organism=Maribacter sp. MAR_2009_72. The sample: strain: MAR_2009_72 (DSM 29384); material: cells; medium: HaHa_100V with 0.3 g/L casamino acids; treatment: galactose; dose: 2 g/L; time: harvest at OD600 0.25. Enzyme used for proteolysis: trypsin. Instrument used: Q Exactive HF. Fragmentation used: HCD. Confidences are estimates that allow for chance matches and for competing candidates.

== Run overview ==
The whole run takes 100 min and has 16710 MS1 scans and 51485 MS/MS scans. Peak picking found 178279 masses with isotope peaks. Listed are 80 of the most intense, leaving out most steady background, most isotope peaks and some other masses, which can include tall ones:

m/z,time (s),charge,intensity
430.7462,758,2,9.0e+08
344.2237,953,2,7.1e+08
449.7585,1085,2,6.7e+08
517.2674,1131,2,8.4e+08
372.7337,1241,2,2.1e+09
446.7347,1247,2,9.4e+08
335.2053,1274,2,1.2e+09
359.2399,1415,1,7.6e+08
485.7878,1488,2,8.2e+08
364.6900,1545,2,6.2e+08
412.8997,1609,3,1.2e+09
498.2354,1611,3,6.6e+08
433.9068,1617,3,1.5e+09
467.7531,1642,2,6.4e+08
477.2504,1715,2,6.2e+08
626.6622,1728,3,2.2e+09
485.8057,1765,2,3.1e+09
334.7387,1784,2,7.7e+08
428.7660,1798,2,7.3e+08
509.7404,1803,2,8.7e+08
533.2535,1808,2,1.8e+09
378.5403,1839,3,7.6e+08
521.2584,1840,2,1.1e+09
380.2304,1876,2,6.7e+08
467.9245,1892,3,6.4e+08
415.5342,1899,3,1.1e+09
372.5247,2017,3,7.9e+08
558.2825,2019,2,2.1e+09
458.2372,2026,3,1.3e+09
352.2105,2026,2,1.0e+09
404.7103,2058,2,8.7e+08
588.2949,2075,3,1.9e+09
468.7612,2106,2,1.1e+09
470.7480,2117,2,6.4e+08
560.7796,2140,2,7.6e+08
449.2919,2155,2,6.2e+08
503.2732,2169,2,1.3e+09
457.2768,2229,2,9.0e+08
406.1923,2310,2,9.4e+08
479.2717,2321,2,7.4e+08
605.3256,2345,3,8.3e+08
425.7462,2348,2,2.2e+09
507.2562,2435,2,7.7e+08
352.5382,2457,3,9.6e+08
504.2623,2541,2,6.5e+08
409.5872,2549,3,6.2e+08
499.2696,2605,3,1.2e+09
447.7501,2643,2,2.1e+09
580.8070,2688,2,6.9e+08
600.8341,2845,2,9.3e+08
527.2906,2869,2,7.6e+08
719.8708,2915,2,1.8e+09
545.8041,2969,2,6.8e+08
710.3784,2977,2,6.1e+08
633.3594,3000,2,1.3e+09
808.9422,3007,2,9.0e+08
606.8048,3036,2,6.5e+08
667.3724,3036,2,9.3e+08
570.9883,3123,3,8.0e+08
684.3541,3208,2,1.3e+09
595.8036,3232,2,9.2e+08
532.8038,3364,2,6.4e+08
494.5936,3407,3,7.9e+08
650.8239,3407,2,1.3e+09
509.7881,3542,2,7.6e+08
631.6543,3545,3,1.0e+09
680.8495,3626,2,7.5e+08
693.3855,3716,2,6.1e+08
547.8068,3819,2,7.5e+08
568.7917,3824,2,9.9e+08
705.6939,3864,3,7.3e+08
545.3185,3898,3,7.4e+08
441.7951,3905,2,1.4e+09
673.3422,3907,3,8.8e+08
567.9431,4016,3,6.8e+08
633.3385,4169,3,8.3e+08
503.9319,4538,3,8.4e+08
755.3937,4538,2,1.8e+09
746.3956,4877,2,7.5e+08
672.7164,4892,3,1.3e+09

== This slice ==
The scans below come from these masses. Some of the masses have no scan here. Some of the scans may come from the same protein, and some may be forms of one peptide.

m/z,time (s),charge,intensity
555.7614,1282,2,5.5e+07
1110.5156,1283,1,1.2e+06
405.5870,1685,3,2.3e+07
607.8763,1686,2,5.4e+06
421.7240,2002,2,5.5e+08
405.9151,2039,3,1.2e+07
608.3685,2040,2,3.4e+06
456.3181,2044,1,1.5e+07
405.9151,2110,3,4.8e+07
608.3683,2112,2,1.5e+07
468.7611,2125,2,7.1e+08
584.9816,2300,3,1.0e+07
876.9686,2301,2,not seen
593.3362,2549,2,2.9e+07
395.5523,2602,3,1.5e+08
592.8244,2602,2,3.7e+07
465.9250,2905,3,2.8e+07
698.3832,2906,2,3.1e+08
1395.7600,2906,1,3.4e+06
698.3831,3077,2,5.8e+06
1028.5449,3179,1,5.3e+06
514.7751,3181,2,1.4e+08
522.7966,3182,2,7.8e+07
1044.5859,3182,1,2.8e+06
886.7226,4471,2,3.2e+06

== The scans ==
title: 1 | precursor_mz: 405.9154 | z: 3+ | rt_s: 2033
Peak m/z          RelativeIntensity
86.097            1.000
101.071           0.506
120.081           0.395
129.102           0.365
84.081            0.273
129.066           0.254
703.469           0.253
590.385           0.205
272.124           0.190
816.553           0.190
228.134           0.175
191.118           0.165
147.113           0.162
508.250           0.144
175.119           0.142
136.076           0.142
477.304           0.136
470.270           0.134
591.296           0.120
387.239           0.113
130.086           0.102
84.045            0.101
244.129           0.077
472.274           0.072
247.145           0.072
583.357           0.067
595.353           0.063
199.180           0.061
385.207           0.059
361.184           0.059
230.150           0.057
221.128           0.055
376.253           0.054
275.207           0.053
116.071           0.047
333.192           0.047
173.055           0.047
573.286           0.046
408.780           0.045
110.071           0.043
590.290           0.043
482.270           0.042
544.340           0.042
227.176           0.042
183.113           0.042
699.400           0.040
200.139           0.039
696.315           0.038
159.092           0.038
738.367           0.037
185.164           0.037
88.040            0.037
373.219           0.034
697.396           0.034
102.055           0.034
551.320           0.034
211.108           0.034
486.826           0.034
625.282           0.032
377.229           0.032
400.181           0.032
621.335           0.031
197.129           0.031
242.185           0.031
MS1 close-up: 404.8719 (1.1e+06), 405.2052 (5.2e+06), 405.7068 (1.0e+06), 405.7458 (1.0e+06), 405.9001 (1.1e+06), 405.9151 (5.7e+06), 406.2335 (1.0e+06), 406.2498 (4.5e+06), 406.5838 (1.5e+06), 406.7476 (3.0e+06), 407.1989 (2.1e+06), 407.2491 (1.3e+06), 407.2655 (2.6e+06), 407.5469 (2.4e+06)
Peptide call: GAN(deam)GVILITTKK (99%)
Source protein: TonB-linked outer membrane protein, SusC/RagA family (SAMN05192540_0482, A0A1H4JNK1, Maribacter dokdonensis)
Fragment ions: y1 +K (147.113), y2 +K (275.207), y3 +T (376.253), y4 +T (477.304), y5 +I (590.385), y6 +L (703.469), y7 +I (816.553), y7(2+) (408.780), y9(2+) +GV (486.826), y10(2+) +N(deam) (544.340), b2 +GA (129.066), b5 +N(deam)GV (400.181), y1-H2O (129.102), y1-NH3 (130.086), y4-H2O(2+) (230.150), a2 (101.071), int. N(deam)G (173.055), int. IL-CO (199.180), int. IL (227.176), int. N(deam)GV (272.124), int. N(deam)GVI (385.207), immonium K-NH3 (84.081), immonium L/I (86.097)

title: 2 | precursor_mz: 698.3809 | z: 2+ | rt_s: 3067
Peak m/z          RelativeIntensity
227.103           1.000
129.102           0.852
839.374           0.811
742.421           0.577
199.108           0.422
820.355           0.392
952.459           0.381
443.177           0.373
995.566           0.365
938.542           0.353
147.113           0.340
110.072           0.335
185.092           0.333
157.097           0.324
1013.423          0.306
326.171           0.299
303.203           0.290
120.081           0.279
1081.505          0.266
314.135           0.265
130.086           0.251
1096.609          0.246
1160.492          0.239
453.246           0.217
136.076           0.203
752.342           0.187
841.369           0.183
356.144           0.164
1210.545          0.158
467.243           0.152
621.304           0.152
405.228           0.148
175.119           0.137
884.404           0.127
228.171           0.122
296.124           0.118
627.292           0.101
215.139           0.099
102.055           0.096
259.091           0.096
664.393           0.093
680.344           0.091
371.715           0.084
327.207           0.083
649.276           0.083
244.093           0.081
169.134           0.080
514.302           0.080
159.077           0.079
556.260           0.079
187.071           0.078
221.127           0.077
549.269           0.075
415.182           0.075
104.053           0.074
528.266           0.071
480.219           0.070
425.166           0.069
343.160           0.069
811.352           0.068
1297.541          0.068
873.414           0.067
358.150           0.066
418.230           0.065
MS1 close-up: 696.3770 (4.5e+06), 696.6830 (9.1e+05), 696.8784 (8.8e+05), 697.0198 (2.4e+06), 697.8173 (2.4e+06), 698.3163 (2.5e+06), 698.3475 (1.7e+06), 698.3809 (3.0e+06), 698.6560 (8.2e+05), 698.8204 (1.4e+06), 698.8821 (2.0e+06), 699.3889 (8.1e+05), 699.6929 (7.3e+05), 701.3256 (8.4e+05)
Peptide call: DAITGPVPLTAANR (90%)
Source protein: TonB-linked outer membrane protein, SusC/RagA family (SAMN05192540_0482, A0A1H4JNK1, Maribacter dokdonensis)
Fragment ions: y1 +R (175.119), y7 (742.421), y7(2+) (371.715), y9 +PV (938.542), y10 +G (995.566), y11 +T (1096.609), b2 +DA (187.071), a2 (159.077)
Further peaks fit a co-eluting peptide: SPEEISMTDVMR, 2+, precursor 697.82. Ions: b2 (185.092), b3 (314.135), y3 (405.228), b4 (443.177), b5 (556.260), y5 (621.304), y6 (752.342), y7 (839.374), y8 (952.459), y9 (1081.505), y10 (1210.545)

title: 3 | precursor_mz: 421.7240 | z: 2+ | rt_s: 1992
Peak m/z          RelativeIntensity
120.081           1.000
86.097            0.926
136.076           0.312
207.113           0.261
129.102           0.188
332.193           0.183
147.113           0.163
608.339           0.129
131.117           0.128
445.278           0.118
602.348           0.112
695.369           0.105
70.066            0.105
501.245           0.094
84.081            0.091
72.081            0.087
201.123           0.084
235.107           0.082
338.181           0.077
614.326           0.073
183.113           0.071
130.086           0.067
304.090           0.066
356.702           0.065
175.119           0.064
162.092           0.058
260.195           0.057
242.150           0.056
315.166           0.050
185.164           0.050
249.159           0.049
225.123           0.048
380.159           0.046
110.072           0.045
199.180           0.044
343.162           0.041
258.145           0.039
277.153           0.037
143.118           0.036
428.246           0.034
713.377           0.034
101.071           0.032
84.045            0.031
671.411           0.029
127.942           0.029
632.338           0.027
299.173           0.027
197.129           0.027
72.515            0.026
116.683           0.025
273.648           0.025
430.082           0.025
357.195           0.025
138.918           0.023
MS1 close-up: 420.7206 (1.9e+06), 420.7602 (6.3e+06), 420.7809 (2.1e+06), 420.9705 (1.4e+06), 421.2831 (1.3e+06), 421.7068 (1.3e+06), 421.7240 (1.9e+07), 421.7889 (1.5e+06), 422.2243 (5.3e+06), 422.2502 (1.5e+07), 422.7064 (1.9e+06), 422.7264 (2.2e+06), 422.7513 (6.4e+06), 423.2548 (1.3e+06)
Peptide call: FSYLGQK (50%); else FSYIGQK (50%)
Source protein: TonB-linked outer membrane protein, SusC/RagA family (SAMN05192540_0482, A0A1H4JNK1, Maribacter dokdonensis)
Fragment ions for the first candidate: y1 +K (147.113), y3 +GQ (332.193), y4 +L (445.278), y5 +Y (608.339), y6 +S (695.369), b2 +FS (235.107), y1-H2O (129.102), y1-NH3 (130.086), y2-NH3 (258.145), y3-NH3 (315.166), y4-NH3 (428.246), b3-H2O (380.159), a2 (207.113), int. YL-CO (249.159), int. YL (277.153), int. LGQ (299.173), immonium Q-NH3 (84.045), immonium K-NH3 (84.081), immonium L/I (86.097), immonium Q (101.071), immonium F (120.081), immonium Y (136.076)

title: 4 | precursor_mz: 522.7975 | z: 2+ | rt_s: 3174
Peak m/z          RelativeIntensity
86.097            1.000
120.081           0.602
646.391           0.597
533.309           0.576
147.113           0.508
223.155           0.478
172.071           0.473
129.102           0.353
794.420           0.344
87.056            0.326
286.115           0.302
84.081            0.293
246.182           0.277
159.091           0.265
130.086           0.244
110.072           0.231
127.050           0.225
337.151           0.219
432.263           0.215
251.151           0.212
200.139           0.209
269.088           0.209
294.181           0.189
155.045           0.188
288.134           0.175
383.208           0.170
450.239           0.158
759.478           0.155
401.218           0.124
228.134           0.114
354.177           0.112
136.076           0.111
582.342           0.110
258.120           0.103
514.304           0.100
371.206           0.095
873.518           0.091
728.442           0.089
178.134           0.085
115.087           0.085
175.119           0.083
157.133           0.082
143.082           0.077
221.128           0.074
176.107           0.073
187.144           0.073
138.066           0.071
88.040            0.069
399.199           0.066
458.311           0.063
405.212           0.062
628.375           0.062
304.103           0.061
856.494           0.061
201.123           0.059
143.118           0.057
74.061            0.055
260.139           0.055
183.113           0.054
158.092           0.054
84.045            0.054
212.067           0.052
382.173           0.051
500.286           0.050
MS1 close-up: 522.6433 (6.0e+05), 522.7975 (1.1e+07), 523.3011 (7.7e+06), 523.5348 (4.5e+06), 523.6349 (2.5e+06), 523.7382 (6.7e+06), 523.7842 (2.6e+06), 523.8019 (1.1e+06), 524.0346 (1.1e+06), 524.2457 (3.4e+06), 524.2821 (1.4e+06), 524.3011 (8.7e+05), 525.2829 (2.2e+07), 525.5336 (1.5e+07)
Peptide call: GNNLLTWVK (99%)
Source protein: a variant or close relative of TonB-linked outer membrane protein, SusC/RagA family (SAMN05192540_0482, A0A1H4JNK1, Maribacter dokdonensis)
Fragment ions: y1 +K (147.113), y2 +V (246.182), y3 +W (432.263), y4 +T (533.309), y5 +L (646.391), y6 +L (759.478), y7 +N (873.518), b2 +GN (172.071), b3 +N (286.115), b4 +L (399.199), y1-H2O (129.102), y1-NH3 (130.086), y7-NH3 (856.494), b2-NH3 (155.045), b3-NH3 (269.088), b4-NH3 (382.173), a3 (258.120), a4 (371.206), int. NL-CO (200.139), int. NL (228.134), int. TW-CO (260.139), int. TW (288.134), int. LTW-H2O (383.208), int. LTW (401.218), int. LTWV (500.286), int. LLTW (514.304), immonium T (74.061), immonium K-NH3 (84.081), immonium L/I (86.097), immonium N (87.056), immonium W (159.091)

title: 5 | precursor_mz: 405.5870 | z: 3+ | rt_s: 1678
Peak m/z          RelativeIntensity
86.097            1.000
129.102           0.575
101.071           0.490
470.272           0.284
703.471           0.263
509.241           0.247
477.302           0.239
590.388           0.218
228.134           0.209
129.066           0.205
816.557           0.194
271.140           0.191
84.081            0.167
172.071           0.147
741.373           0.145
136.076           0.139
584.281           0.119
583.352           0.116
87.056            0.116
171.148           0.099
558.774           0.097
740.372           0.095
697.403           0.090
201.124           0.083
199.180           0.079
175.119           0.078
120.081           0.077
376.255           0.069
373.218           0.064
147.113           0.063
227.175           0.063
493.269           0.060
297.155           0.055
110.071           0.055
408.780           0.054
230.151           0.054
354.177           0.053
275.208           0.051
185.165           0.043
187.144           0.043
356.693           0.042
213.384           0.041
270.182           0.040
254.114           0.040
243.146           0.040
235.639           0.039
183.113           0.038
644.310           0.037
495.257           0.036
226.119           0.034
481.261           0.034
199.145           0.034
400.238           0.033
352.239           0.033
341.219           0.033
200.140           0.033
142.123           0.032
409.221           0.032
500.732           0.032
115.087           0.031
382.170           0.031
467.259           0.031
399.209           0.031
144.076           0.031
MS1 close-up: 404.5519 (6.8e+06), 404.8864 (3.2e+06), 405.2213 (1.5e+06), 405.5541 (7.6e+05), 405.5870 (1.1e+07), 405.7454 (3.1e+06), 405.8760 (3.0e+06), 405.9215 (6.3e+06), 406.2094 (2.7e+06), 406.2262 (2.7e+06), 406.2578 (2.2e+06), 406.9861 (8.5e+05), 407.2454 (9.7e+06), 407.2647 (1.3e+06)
Relative to scan 1, the neutral mass is about 0.99 Da lighter. Shared peaks include scan 1's y1, y2, y3, y4, y5, y6, y7 and y7(2+).
Peptide call: GANGVILITTKK (99%)
Source protein: TonB-linked outer membrane protein, SusC/RagA family (SAMN05192540_0482, A0A1H4JNK1, Maribacter dokdonensis)
Fragment ions: y1 +K (147.113), y2 +K (275.208), y3 +T (376.255), y4 +T (477.302), y5 +I (590.388), y6 +L (703.471), y6(2+) (352.239), y7 +I (816.557), y7(2+) (408.780), b2 +GA (129.066), y1-H2O (129.102), y4-H2O(2+) (230.151), b5-NH3 (382.170), b6-NH3 (495.257), a2 (101.071), int. NG-CO (144.076), int. NG (172.071), int. IL-CO (199.180), int. IL (227.175), int. GVI (270.182), int. NGV (271.140), immonium K-NH3 (84.081), immonium L/I (86.097), immonium N (87.056)

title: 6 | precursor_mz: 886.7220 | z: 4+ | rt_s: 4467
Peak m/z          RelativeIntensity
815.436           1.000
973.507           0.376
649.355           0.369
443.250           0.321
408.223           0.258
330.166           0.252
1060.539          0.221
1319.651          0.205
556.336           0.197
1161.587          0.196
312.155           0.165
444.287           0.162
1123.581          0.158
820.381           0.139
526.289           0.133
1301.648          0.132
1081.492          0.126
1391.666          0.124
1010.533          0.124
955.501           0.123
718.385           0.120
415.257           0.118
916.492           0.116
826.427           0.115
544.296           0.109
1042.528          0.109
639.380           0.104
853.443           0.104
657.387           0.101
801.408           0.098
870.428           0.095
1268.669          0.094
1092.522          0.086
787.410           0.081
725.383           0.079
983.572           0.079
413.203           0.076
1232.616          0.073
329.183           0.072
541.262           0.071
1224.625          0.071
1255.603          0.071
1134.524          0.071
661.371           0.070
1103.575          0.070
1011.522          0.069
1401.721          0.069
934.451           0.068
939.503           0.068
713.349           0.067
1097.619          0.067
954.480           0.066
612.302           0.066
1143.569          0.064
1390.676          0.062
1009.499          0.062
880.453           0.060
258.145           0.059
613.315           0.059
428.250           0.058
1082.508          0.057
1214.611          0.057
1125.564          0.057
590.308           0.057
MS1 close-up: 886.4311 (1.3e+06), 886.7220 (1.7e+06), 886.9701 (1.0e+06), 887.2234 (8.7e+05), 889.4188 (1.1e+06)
Peptide call: LSEIITPSVEQALQGNVSGLSVSATSGTPGSTANIR as its M+2 isotope (80%); else LSEIITPSVEQALQGN(deam)VSGLSVSATSGTPGSTANIR as its M+1 isotope (5%); else other (15%)
Source protein: TonB-linked outer membrane protein, SusC/RagA family (SAMN05192540_0482, A0A1H4JNK1, Maribacter dokdonensis)
Fragment ions for the first candidate: y6 (661.371), y7 +G (718.385), y8 +P (815.436), y8(2+) (408.223), y9 +T (916.492), y10 +G (973.507), y11 +S (1060.539), y12 +T (1161.587), y13 +A (1232.616), y14 +S (1319.651), y27(2+) (1301.648), b3 +LSE (330.166), b4 +I (443.250), b5 +I (556.336), b6 +T (657.387), b12 (1268.669), y10-H2O (955.501), y11-H2O (1042.528), y12-H2O (1143.569), y13-H2O (1214.611), y17-NH3(2+) (801.408), b3-H2O (312.155), b6-H2O (639.380), a4 (415.257), int. SGL (258.145), int. PSVE (413.203), int. PSVEQ (541.262), int. PSVEQA (612.302)

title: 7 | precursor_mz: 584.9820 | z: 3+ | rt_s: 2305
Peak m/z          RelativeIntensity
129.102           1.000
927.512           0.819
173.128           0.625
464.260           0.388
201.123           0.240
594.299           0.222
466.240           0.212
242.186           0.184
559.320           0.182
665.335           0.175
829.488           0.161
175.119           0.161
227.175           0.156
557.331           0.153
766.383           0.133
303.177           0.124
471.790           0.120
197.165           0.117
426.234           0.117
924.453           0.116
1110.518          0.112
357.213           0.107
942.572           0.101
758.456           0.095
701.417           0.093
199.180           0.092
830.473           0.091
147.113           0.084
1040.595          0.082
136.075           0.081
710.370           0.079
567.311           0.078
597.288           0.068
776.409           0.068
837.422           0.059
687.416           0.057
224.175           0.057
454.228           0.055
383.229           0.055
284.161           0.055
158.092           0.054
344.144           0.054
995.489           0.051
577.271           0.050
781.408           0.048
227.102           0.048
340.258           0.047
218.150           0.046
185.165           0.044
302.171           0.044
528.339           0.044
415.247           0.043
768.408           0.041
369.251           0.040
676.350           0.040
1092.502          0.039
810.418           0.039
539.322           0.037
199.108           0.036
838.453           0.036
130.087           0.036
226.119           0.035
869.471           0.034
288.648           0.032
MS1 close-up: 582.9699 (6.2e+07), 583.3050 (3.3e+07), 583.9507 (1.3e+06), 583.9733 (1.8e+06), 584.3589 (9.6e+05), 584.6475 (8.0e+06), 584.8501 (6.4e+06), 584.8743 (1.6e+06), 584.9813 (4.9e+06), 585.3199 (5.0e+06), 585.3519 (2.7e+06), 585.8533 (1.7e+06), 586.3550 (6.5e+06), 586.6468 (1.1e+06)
Peptide call: SITVLKDASATAQYGAR as its M+1 isotope (99%)
Source protein: TonB-linked outer membrane protein, SusC/RagA family (SAMN05192540_0482, A0A1H4JNK1, Maribacter dokdonensis)
Fragment ions: y1 +R (175.119), y3 +GA (303.177), y4 +Y (466.240), y5 +Q (594.299), y6 +A (665.335), y7 +T (766.383), y8 +A (837.422), y9 +S (924.453), y10 +A (995.489), y11 +D (1110.518), y13(2+) +LK (676.350), y15(2+) +TV (776.409), b2 +SI (201.123), b3 +T (302.171), y1-NH3 (158.092), y5-NH3 (577.271), y11-H2O (1092.502), b3-H2O (284.161), b4-H2O (383.229), a2 (173.128), int. LKD (357.213), immonium Y (136.075)

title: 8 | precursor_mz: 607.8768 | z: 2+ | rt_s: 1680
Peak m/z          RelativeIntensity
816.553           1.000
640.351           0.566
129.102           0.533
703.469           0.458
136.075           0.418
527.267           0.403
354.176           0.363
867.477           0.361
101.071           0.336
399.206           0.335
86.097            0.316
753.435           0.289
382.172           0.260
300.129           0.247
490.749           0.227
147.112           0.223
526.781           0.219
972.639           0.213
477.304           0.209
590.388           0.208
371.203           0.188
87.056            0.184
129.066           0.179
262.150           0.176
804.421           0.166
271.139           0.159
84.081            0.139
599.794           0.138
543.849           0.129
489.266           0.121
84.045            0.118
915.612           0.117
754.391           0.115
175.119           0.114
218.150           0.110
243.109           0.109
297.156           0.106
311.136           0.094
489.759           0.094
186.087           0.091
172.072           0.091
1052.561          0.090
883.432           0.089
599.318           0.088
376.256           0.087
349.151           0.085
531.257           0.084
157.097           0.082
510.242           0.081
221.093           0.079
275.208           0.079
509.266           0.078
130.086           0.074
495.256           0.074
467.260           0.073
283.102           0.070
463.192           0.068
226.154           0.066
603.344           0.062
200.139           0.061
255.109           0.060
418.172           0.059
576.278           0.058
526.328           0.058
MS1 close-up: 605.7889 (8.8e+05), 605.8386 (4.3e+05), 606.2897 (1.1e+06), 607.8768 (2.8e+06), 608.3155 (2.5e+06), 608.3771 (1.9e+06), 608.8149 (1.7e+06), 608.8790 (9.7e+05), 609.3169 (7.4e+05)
The same neutral mass as scan 5, at another charge and at about the same time. The peaks in common include scan 5's b2, y1, y2, y3, y4, y5, y6 and y7.
Peptide call: GANGVILITTKK (99%)
Source protein: TonB-linked outer membrane protein, SusC/RagA family (SAMN05192540_0482, A0A1H4JNK1, Maribacter dokdonensis)
Fragment ions: y1 +K (147.112), y2 +K (275.208), y3 +T (376.256), y4 +T (477.304), y5 +I (590.388), y6 +L (703.469), y7 +I (816.553), y8 +V (915.612), y9 +G (972.639), y10(2+) +N (543.849), b2 +GA (129.066), b3 +N (243.109), b4 +G (300.129), b5 +V (399.206), y1-H2O (129.102), y1-NH3 (130.086), b4-NH3 (283.102), b5-NH3 (382.172), b6-NH3 (495.256), a2 (101.071), a5 (371.203), int. GV (157.097), int. NG (172.072), int. AN (186.087), int. NGV (271.139), immonium K-NH3 (84.081), immonium L/I (86.097), immonium N (87.056)

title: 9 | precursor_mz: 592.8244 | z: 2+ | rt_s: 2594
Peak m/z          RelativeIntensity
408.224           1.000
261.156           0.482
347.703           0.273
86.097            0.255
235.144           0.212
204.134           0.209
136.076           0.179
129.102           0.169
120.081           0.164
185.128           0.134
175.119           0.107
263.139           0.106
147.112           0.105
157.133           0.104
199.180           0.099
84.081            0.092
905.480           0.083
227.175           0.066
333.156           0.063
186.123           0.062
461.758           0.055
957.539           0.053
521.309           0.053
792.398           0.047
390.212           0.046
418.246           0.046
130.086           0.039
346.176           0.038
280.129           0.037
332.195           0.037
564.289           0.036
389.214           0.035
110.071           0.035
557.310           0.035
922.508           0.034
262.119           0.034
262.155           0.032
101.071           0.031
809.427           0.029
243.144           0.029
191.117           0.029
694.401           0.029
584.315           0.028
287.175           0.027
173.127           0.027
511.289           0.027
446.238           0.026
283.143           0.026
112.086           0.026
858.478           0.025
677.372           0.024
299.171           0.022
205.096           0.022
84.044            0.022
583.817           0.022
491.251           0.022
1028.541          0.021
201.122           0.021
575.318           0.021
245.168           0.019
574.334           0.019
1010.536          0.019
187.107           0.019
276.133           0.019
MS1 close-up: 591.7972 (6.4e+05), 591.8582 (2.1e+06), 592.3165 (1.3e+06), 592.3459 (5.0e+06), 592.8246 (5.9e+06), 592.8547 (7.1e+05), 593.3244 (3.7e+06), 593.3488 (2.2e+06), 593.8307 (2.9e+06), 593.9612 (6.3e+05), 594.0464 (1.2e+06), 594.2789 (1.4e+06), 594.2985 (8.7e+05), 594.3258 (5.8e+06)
Peptide call: YVLDLSYRR (99%)
Source protein: a variant or close relative of TonB-linked outer membrane protein, SusC/RagA family (SAMN05192540_0482, A0A1H4JNK1, Maribacter dokdonensis)
Fragment ions: y1 +R (175.119), y5 (694.401), y5(2+) (347.703), y6 +D (809.427), y7 +L (922.508), y7(2+) (461.758), y8(2+) +V (511.289), b2 +YV (263.139), b4 +LD (491.251), b8 (1010.536), y4-NH3 (564.289), y5-NH3 (677.372), y6-NH3 (792.398), y7-NH3 (905.480), a2 (235.144), precursor-H2O(2+) (583.817), precursor-NH3(2+) (584.315), immonium L/I (86.097), immonium R-NH3 (112.086), immonium Y (136.076)

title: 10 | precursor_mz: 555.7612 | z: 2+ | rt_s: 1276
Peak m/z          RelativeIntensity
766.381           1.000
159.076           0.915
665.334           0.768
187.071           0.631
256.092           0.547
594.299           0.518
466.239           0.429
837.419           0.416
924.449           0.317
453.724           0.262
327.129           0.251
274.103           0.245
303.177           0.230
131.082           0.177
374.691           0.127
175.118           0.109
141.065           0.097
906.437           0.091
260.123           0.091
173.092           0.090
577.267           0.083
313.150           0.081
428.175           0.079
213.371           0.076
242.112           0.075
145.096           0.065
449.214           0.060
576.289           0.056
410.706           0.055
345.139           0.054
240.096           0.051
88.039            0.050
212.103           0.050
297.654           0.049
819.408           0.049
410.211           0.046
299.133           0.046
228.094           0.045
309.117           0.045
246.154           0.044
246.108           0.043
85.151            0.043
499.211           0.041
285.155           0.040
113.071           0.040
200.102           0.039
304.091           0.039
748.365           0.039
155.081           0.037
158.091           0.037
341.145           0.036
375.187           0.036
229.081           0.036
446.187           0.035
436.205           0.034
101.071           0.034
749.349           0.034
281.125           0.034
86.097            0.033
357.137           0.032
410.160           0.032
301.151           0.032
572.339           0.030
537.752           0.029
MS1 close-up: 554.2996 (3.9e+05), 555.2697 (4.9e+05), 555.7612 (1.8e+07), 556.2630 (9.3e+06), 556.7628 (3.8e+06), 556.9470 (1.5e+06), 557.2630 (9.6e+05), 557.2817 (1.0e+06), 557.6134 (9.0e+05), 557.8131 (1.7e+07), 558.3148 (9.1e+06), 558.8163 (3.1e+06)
Peptide call: DASATAQYGAR (99%)
Source protein: TonB-linked outer membrane protein, SusC/RagA family (SAMN05192540_0482, A0A1H4JNK1, Maribacter dokdonensis)
Fragment ions: y1 +R (175.118), y2 +A (246.154), y3 +G (303.177), y4 +Y (466.239), y5 +Q (594.299), y5(2+) (297.654), y6 +A (665.334), y7 +T (766.381), y8 +A (837.419), y9 +S (924.449), b2 +DA (187.071), b3 +S (274.103), b4 +A (345.139), b5 +T (446.187), y1-NH3 (158.091), y4-NH3 (449.214), y5-NH3 (577.267), y7-H2O (748.365), y7-NH3 (749.349), y7-H2O(2+) (374.691), y8-H2O (819.408), y8-H2O(2+) (410.211), y9-H2O (906.437), y9-H2O(2+) (453.724), b3-H2O (256.092), b4-H2O (327.129), b5-H2O (428.175), b6-H2O (499.211), a1 (88.039), a2 (159.076), a3 (246.108), int. AT-CO (145.096), int. AT-H2O (155.081), int. AT (173.092), int. AQ (200.102), int. SAT-H2O (242.112), int. SAT (260.123), int. TAQ (301.151), immonium Q (101.071)

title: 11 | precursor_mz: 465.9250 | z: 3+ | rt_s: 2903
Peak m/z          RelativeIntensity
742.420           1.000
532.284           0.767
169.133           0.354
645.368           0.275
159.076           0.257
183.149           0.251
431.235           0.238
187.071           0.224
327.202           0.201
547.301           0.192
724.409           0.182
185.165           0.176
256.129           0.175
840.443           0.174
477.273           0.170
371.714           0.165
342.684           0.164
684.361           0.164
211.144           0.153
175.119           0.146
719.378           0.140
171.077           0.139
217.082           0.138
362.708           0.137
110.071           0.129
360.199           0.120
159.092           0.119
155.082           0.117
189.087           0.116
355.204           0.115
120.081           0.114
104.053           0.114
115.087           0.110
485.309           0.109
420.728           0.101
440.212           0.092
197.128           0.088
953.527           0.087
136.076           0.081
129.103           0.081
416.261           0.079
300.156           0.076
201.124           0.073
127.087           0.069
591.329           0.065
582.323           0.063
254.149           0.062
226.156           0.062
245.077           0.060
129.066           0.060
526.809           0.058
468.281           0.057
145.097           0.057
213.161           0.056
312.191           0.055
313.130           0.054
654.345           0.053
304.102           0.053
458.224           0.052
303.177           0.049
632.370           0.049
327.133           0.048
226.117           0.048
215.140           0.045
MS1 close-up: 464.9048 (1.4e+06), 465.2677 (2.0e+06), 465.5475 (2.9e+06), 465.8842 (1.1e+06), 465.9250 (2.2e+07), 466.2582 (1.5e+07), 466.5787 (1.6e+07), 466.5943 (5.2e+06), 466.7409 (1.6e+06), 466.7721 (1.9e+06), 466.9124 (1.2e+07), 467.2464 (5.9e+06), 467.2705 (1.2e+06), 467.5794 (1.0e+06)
Same neutral mass as scan 2, in a different charge state, but 3 min earlier. Recurring here: that scan's b2, y1, y7 and y7(2+).
Peptide call: DAITGPVPLTAANR (99%)
Source protein: TonB-linked outer membrane protein, SusC/RagA family (SAMN05192540_0482, A0A1H4JNK1, Maribacter dokdonensis)
Fragment ions: y1 +R (175.119), y3 +AN (360.199), y4 +A (431.235), y5 +T (532.284), y6 +L (645.368), y7 +P (742.420), y7(2+) (371.714), b2 +DA (187.071), b3 +I (300.156), b5 +TG (458.224), b7 +PV (654.345), y7-H2O (724.409), y7-H2O(2+) (362.708), b5-H2O (440.212), a2 (159.076), int. GP-CO (127.087), int. GP (155.082), int. PV-CO (169.133), int. PL-CO (183.149), int. PV (197.128), int. PL (211.144), int. IT (215.140), int. GPV (254.149), int. TGP (256.129), int. PLT (312.191)
Further peaks fit a co-eluting peptide: TDEVLGVHMIGAR, 3+, precursor 466.58. Ions: b2 (217.082), y3 (303.177), y4 (416.261), y5 (547.301), y6 (684.361), y9 (953.527)

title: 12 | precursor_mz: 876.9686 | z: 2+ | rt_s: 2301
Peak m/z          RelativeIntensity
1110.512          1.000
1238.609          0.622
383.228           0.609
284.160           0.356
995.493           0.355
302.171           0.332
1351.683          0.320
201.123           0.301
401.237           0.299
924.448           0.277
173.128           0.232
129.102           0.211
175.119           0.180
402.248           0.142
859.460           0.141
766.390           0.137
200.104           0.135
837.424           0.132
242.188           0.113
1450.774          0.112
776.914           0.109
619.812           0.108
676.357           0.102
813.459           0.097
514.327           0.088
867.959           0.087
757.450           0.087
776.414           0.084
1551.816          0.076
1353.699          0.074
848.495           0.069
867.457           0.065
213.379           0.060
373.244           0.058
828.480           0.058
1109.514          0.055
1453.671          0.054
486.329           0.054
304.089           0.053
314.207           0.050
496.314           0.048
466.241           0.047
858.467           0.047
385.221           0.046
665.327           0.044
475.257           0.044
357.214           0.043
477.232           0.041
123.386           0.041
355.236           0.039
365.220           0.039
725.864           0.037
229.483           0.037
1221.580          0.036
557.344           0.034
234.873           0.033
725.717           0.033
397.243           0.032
Peptide call: SITVLKDASATAQYGAR as its M+1 isotope (99%)
Source protein: TonB-linked outer membrane protein, SusC/RagA family (SAMN05192540_0482, A0A1H4JNK1, Maribacter dokdonensis)
Fragment ions: y1 +R (175.119), y4 +YGA (466.241), y6 +AQ (665.327), y7 +T (766.390), y8 +A (837.424), y9 +S (924.448), y10 +A (995.493), y11 +D (1110.512), y12 +K (1238.609), y12(2+) (619.812), y13 +L (1351.683), y13(2+) (676.357), y14 +V (1450.774), y15 +T (1551.816), y15(2+) (776.414), b2 +SI (201.123), b3 +T (302.171), b4 +V (401.237), b5 +L (514.327), b7 +KD (757.450), b8 +A (828.480), y12-NH3 (1221.580), b3-H2O (284.160), b4-H2O (383.228), b5-H2O (496.314), a2 (173.128), a4 (373.244), a5 (486.329), precursor-H2O(2+) (867.457), precursor-NH3(2+) (867.959), int. AQ (200.104), int. LK (242.188), int. ITV (314.207), int. LKD (357.214), y15(2+)+i (776.914)

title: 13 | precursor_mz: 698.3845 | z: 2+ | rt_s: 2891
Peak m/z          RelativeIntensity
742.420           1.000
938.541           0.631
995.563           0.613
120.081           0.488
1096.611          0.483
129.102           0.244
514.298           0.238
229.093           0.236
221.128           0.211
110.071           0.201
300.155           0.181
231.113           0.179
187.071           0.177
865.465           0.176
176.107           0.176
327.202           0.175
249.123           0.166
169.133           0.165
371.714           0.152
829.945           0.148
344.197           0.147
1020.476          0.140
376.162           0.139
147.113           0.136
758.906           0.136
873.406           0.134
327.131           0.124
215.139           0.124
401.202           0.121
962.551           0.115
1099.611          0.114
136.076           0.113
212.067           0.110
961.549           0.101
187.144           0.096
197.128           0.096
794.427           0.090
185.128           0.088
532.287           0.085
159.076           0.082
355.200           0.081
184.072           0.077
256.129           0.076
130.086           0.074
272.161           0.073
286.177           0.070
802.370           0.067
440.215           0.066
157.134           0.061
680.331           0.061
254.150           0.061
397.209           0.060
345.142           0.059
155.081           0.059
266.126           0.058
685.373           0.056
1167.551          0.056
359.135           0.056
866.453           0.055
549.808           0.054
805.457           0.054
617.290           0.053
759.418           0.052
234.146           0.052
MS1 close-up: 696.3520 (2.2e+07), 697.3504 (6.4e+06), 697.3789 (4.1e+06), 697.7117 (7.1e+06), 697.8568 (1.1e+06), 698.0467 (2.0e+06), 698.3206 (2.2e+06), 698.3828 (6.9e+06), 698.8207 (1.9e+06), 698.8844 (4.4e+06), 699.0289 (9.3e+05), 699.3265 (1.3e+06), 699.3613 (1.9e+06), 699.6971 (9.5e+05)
The same neutral mass as scan 11, at another charge and at about the same time. Shared peaks include that scan's b2, b3, y5, y7 and y7(2+).
Peptide call: DAITGPVPLTAANR (90%)
Source protein: TonB-linked outer membrane protein, SusC/RagA family (SAMN05192540_0482, A0A1H4JNK1, Maribacter dokdonensis)
Fragment ions: y5 (532.287), y7 +PL (742.420), y7(2+) (371.714), y9 +PV (938.541), y10 +G (995.563), y11 +T (1096.611), b2 +DA (187.071), b3 +I (300.155), b4 +T (401.202), b5-H2O (440.215), a2 (159.076), a3 (272.161), int. GPV (254.150), int. TGP (256.129), int. AIT (286.177), int. TGPV (355.200)

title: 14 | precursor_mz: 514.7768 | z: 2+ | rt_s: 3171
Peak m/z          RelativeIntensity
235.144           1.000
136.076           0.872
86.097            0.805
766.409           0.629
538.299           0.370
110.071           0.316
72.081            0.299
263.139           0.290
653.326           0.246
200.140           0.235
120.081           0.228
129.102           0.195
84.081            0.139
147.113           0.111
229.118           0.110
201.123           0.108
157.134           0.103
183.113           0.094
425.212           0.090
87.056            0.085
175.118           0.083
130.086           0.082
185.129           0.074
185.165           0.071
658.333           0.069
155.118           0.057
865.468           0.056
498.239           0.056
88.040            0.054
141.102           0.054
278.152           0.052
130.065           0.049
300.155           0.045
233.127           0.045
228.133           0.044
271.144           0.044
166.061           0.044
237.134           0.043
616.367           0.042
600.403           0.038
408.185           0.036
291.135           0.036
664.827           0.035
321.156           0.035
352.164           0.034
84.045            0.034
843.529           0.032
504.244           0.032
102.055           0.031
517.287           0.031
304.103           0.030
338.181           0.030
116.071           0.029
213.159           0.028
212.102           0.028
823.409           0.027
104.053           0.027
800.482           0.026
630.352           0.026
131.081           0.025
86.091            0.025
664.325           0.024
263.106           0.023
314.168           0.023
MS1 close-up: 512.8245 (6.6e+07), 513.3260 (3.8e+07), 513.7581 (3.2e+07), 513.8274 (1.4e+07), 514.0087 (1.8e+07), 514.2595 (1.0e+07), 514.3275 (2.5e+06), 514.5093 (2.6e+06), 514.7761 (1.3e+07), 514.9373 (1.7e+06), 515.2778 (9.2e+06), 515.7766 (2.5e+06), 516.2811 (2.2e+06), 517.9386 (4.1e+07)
Compared with scan 9, this peptide measures about 156.10 Da lighter. Shared peaks include scan 9's b2 and y1. Moved by the same mass: that scan's y5 to 538.299 (y4 here), y6 to 653.326 (y5 here), y7 to 766.409 (y6 here).
Peptide call: YVLDLSYR (99%)
Source protein: a variant or close relative of TonB-linked outer membrane protein, SusC/RagA family (SAMN05192540_0482, A0A1H4JNK1, Maribacter dokdonensis)
Fragment ions: y1 +R (175.118), y2 +Y (338.181), y3 +S (425.212), y4 +L (538.299), y5 +D (653.326), y6 +L (766.409), y7 +V (865.468), b2 +YV (263.139), y2-NH3 (321.156), y3-NH3 (408.185), a2 (235.144), int. LS-H2O (183.113), int. VL-CO (185.165), int. LS (201.123), int. VL (213.159), int. LD (229.118), immonium V (72.081), immonium L/I (86.097), immonium D (88.040), immonium Y (136.076)

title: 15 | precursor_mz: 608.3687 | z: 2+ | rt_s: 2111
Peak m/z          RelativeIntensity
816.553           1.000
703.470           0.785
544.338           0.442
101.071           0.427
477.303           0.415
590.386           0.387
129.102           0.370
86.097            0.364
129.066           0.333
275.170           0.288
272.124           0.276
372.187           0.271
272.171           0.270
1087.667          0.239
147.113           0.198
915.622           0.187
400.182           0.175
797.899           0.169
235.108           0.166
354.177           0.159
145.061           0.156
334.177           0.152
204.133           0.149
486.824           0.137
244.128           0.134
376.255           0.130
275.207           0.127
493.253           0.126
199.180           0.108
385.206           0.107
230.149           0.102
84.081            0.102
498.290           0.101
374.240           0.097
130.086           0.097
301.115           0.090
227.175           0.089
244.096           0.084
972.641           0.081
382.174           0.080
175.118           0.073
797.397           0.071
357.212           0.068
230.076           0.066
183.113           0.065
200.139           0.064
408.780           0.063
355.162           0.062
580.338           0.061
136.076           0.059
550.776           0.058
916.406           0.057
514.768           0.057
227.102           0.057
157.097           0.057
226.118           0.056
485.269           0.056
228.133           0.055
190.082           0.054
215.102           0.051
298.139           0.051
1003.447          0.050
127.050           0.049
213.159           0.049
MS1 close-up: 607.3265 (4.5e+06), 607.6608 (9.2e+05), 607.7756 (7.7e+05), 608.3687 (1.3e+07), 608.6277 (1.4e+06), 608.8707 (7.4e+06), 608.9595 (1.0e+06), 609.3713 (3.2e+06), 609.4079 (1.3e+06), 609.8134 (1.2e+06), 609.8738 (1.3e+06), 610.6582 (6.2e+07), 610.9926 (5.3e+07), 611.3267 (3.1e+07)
Same neutral mass as scan 1, at another charge. The peaks in common include that scan's y3, y4, y5, y6, y7, y7(2+), y9(2+) and y10(2+).
Peptide call: GAN(deam)GVILITTKK (99%)
Source protein: TonB-linked outer membrane protein, SusC/RagA family (SAMN05192540_0482, A0A1H4JNK1, Maribacter dokdonensis)
Fragment ions: y1 +K (147.113), y2 +K (275.207), y3 +T (376.255), y4 +T (477.303), y5 +I (590.386), y6 +L (703.470), y7 +I (816.553), y7(2+) (408.780), y8 +V (915.622), y9 +G (972.641), y9(2+) (486.824), y10 +N(deam) (1087.667), y10(2+) (544.338), b2 +GA (129.066), b4 +N(deam)G (301.115), b5 +V (400.182), y1-H2O (129.102), y1-NH3 (130.086), b5-H2O (382.174), a2 (101.071), a5 (372.187), int. GV (157.097), int. IL-CO (199.180), int. VI (213.159), int. IL (227.175), int. TK (230.149), int. N(deam)GV (272.124), int. N(deam)GVI (385.206), immonium K-NH3 (84.081), immonium L/I (86.097)

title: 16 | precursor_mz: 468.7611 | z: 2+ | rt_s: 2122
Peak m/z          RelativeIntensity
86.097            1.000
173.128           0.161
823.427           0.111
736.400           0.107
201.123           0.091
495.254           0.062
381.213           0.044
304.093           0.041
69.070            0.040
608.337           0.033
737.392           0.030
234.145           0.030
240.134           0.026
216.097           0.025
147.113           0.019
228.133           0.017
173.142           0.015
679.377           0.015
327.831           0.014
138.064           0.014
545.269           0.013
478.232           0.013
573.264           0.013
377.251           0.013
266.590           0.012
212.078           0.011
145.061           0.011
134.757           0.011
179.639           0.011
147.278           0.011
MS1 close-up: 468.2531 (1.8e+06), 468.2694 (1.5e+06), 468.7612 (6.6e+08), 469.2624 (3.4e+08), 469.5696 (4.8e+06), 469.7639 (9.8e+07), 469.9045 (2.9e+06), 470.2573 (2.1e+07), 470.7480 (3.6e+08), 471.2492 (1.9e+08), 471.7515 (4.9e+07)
Peptide call: ISGAINFSK (50%); else ISGALNFSK (50%)
Source protein: TonB-linked outer membrane protein, SusC/RagA family (SAMN05192540_0482, A0A1H4JNK1, Maribacter dokdonensis)
Fragment ions for the first candidate: y1 +K (147.113), y2 +S (234.145), y3 +F (381.213), y4 +N (495.254), y5 +I (608.337), y6 +A (679.377), y7 +G (736.400), y8 +S (823.427), b2 +IS (201.123), y4-NH3 (478.232), b3-H2O (240.134), a2 (173.128), int. SG (145.061), int. SGA (216.097), int. IN (228.133), immonium L/I (86.097)

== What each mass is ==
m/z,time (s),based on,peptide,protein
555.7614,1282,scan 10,DASATAQYGAR,"TonB-linked outer membrane protein, SusC/RagA family (A0A1H4JNK1)"
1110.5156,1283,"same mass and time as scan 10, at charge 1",DASATAQYGAR,"TonB-linked outer membrane protein, SusC/RagA family (A0A1H4JNK1)"
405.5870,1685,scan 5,GANGVILITTKK,"TonB-linked outer membrane protein, SusC/RagA family (A0A1H4JNK1)"
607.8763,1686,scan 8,GANGVILITTKK,"TonB-linked outer membrane protein, SusC/RagA family (A0A1H4JNK1)"
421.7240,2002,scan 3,FSYLGQK (I or L uncertain),"TonB-linked outer membrane protein, SusC/RagA family (A0A1H4JNK1)"
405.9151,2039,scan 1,GAN(deam)GVILITTKK,"TonB-linked outer membrane protein, SusC/RagA family (A0A1H4JNK1)"
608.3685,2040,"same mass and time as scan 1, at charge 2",GAN(deam)GVILITTKK,"TonB-linked outer membrane protein, SusC/RagA family (A0A1H4JNK1)"
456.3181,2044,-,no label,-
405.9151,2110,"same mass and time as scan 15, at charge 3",GAN(deam)GVILITTKK,"TonB-linked outer membrane protein, SusC/RagA family (A0A1H4JNK1)"
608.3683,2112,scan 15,GAN(deam)GVILITTKK,"TonB-linked outer membrane protein, SusC/RagA family (A0A1H4JNK1)"
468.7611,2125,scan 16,ISGAINFSK (I or L uncertain),"TonB-linked outer membrane protein, SusC/RagA family (A0A1H4JNK1)"
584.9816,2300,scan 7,SITVLKDASATAQYGAR as its M+1 isotope,"TonB-linked outer membrane protein, SusC/RagA family (A0A1H4JNK1)"
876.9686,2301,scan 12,SITVLKDASATAQYGAR as its M+1 isotope,"TonB-linked outer membrane protein, SusC/RagA family (A0A1H4JNK1)"
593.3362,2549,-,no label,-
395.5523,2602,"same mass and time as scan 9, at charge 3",YVLDLSYRR,"a variant or close relative of TonB-linked outer membrane protein, SusC/RagA family (A0A1H4JNK1)"
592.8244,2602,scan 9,YVLDLSYRR,"a variant or close relative of TonB-linked outer membrane protein, SusC/RagA family (A0A1H4JNK1)"
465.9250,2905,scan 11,DAITGPVPLTAANR,"TonB-linked outer membrane protein, SusC/RagA family (A0A1H4JNK1)"
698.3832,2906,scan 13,DAITGPVPLTAANR,"TonB-linked outer membrane protein, SusC/RagA family (A0A1H4JNK1)"
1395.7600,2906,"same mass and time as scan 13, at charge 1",DAITGPVPLTAANR,"TonB-linked outer membrane protein, SusC/RagA family (A0A1H4JNK1)"
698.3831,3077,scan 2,DAITGPVPLTAANR,"TonB-linked outer membrane protein, SusC/RagA family (A0A1H4JNK1)"
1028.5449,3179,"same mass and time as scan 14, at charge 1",YVLDLSYR,"a variant or close relative of TonB-linked outer membrane protein, SusC/RagA family (A0A1H4JNK1)"
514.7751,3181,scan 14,YVLDLSYR,"a variant or close relative of TonB-linked outer membrane protein, SusC/RagA family (A0A1H4JNK1)"
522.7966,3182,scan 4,GNNLLTWVK,"a variant or close relative of TonB-linked outer membrane protein, SusC/RagA family (A0A1H4JNK1)"
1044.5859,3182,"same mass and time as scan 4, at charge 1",GNNLLTWVK,"a variant or close relative of TonB-linked outer membrane protein, SusC/RagA family (A0A1H4JNK1)"
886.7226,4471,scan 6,LSEIITPSVEQALQGNVSGLSVSATSGTPGSTANIR as its M+2 isotope (uncertain),"TonB-linked outer membrane protein, SusC/RagA family (A0A1H4JNK1)"

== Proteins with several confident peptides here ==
- Scans 1, 2, 3, 4, 5, 6, 7, 8, 9, 10, 11, 12, 13, 14, 15 and 16: 10 peptides of TonB-linked outer membrane protein, SusC/RagA family (SAMN05192540_0482, A0A1H4JNK1, Maribacter dokdonensis) or of its close relatives.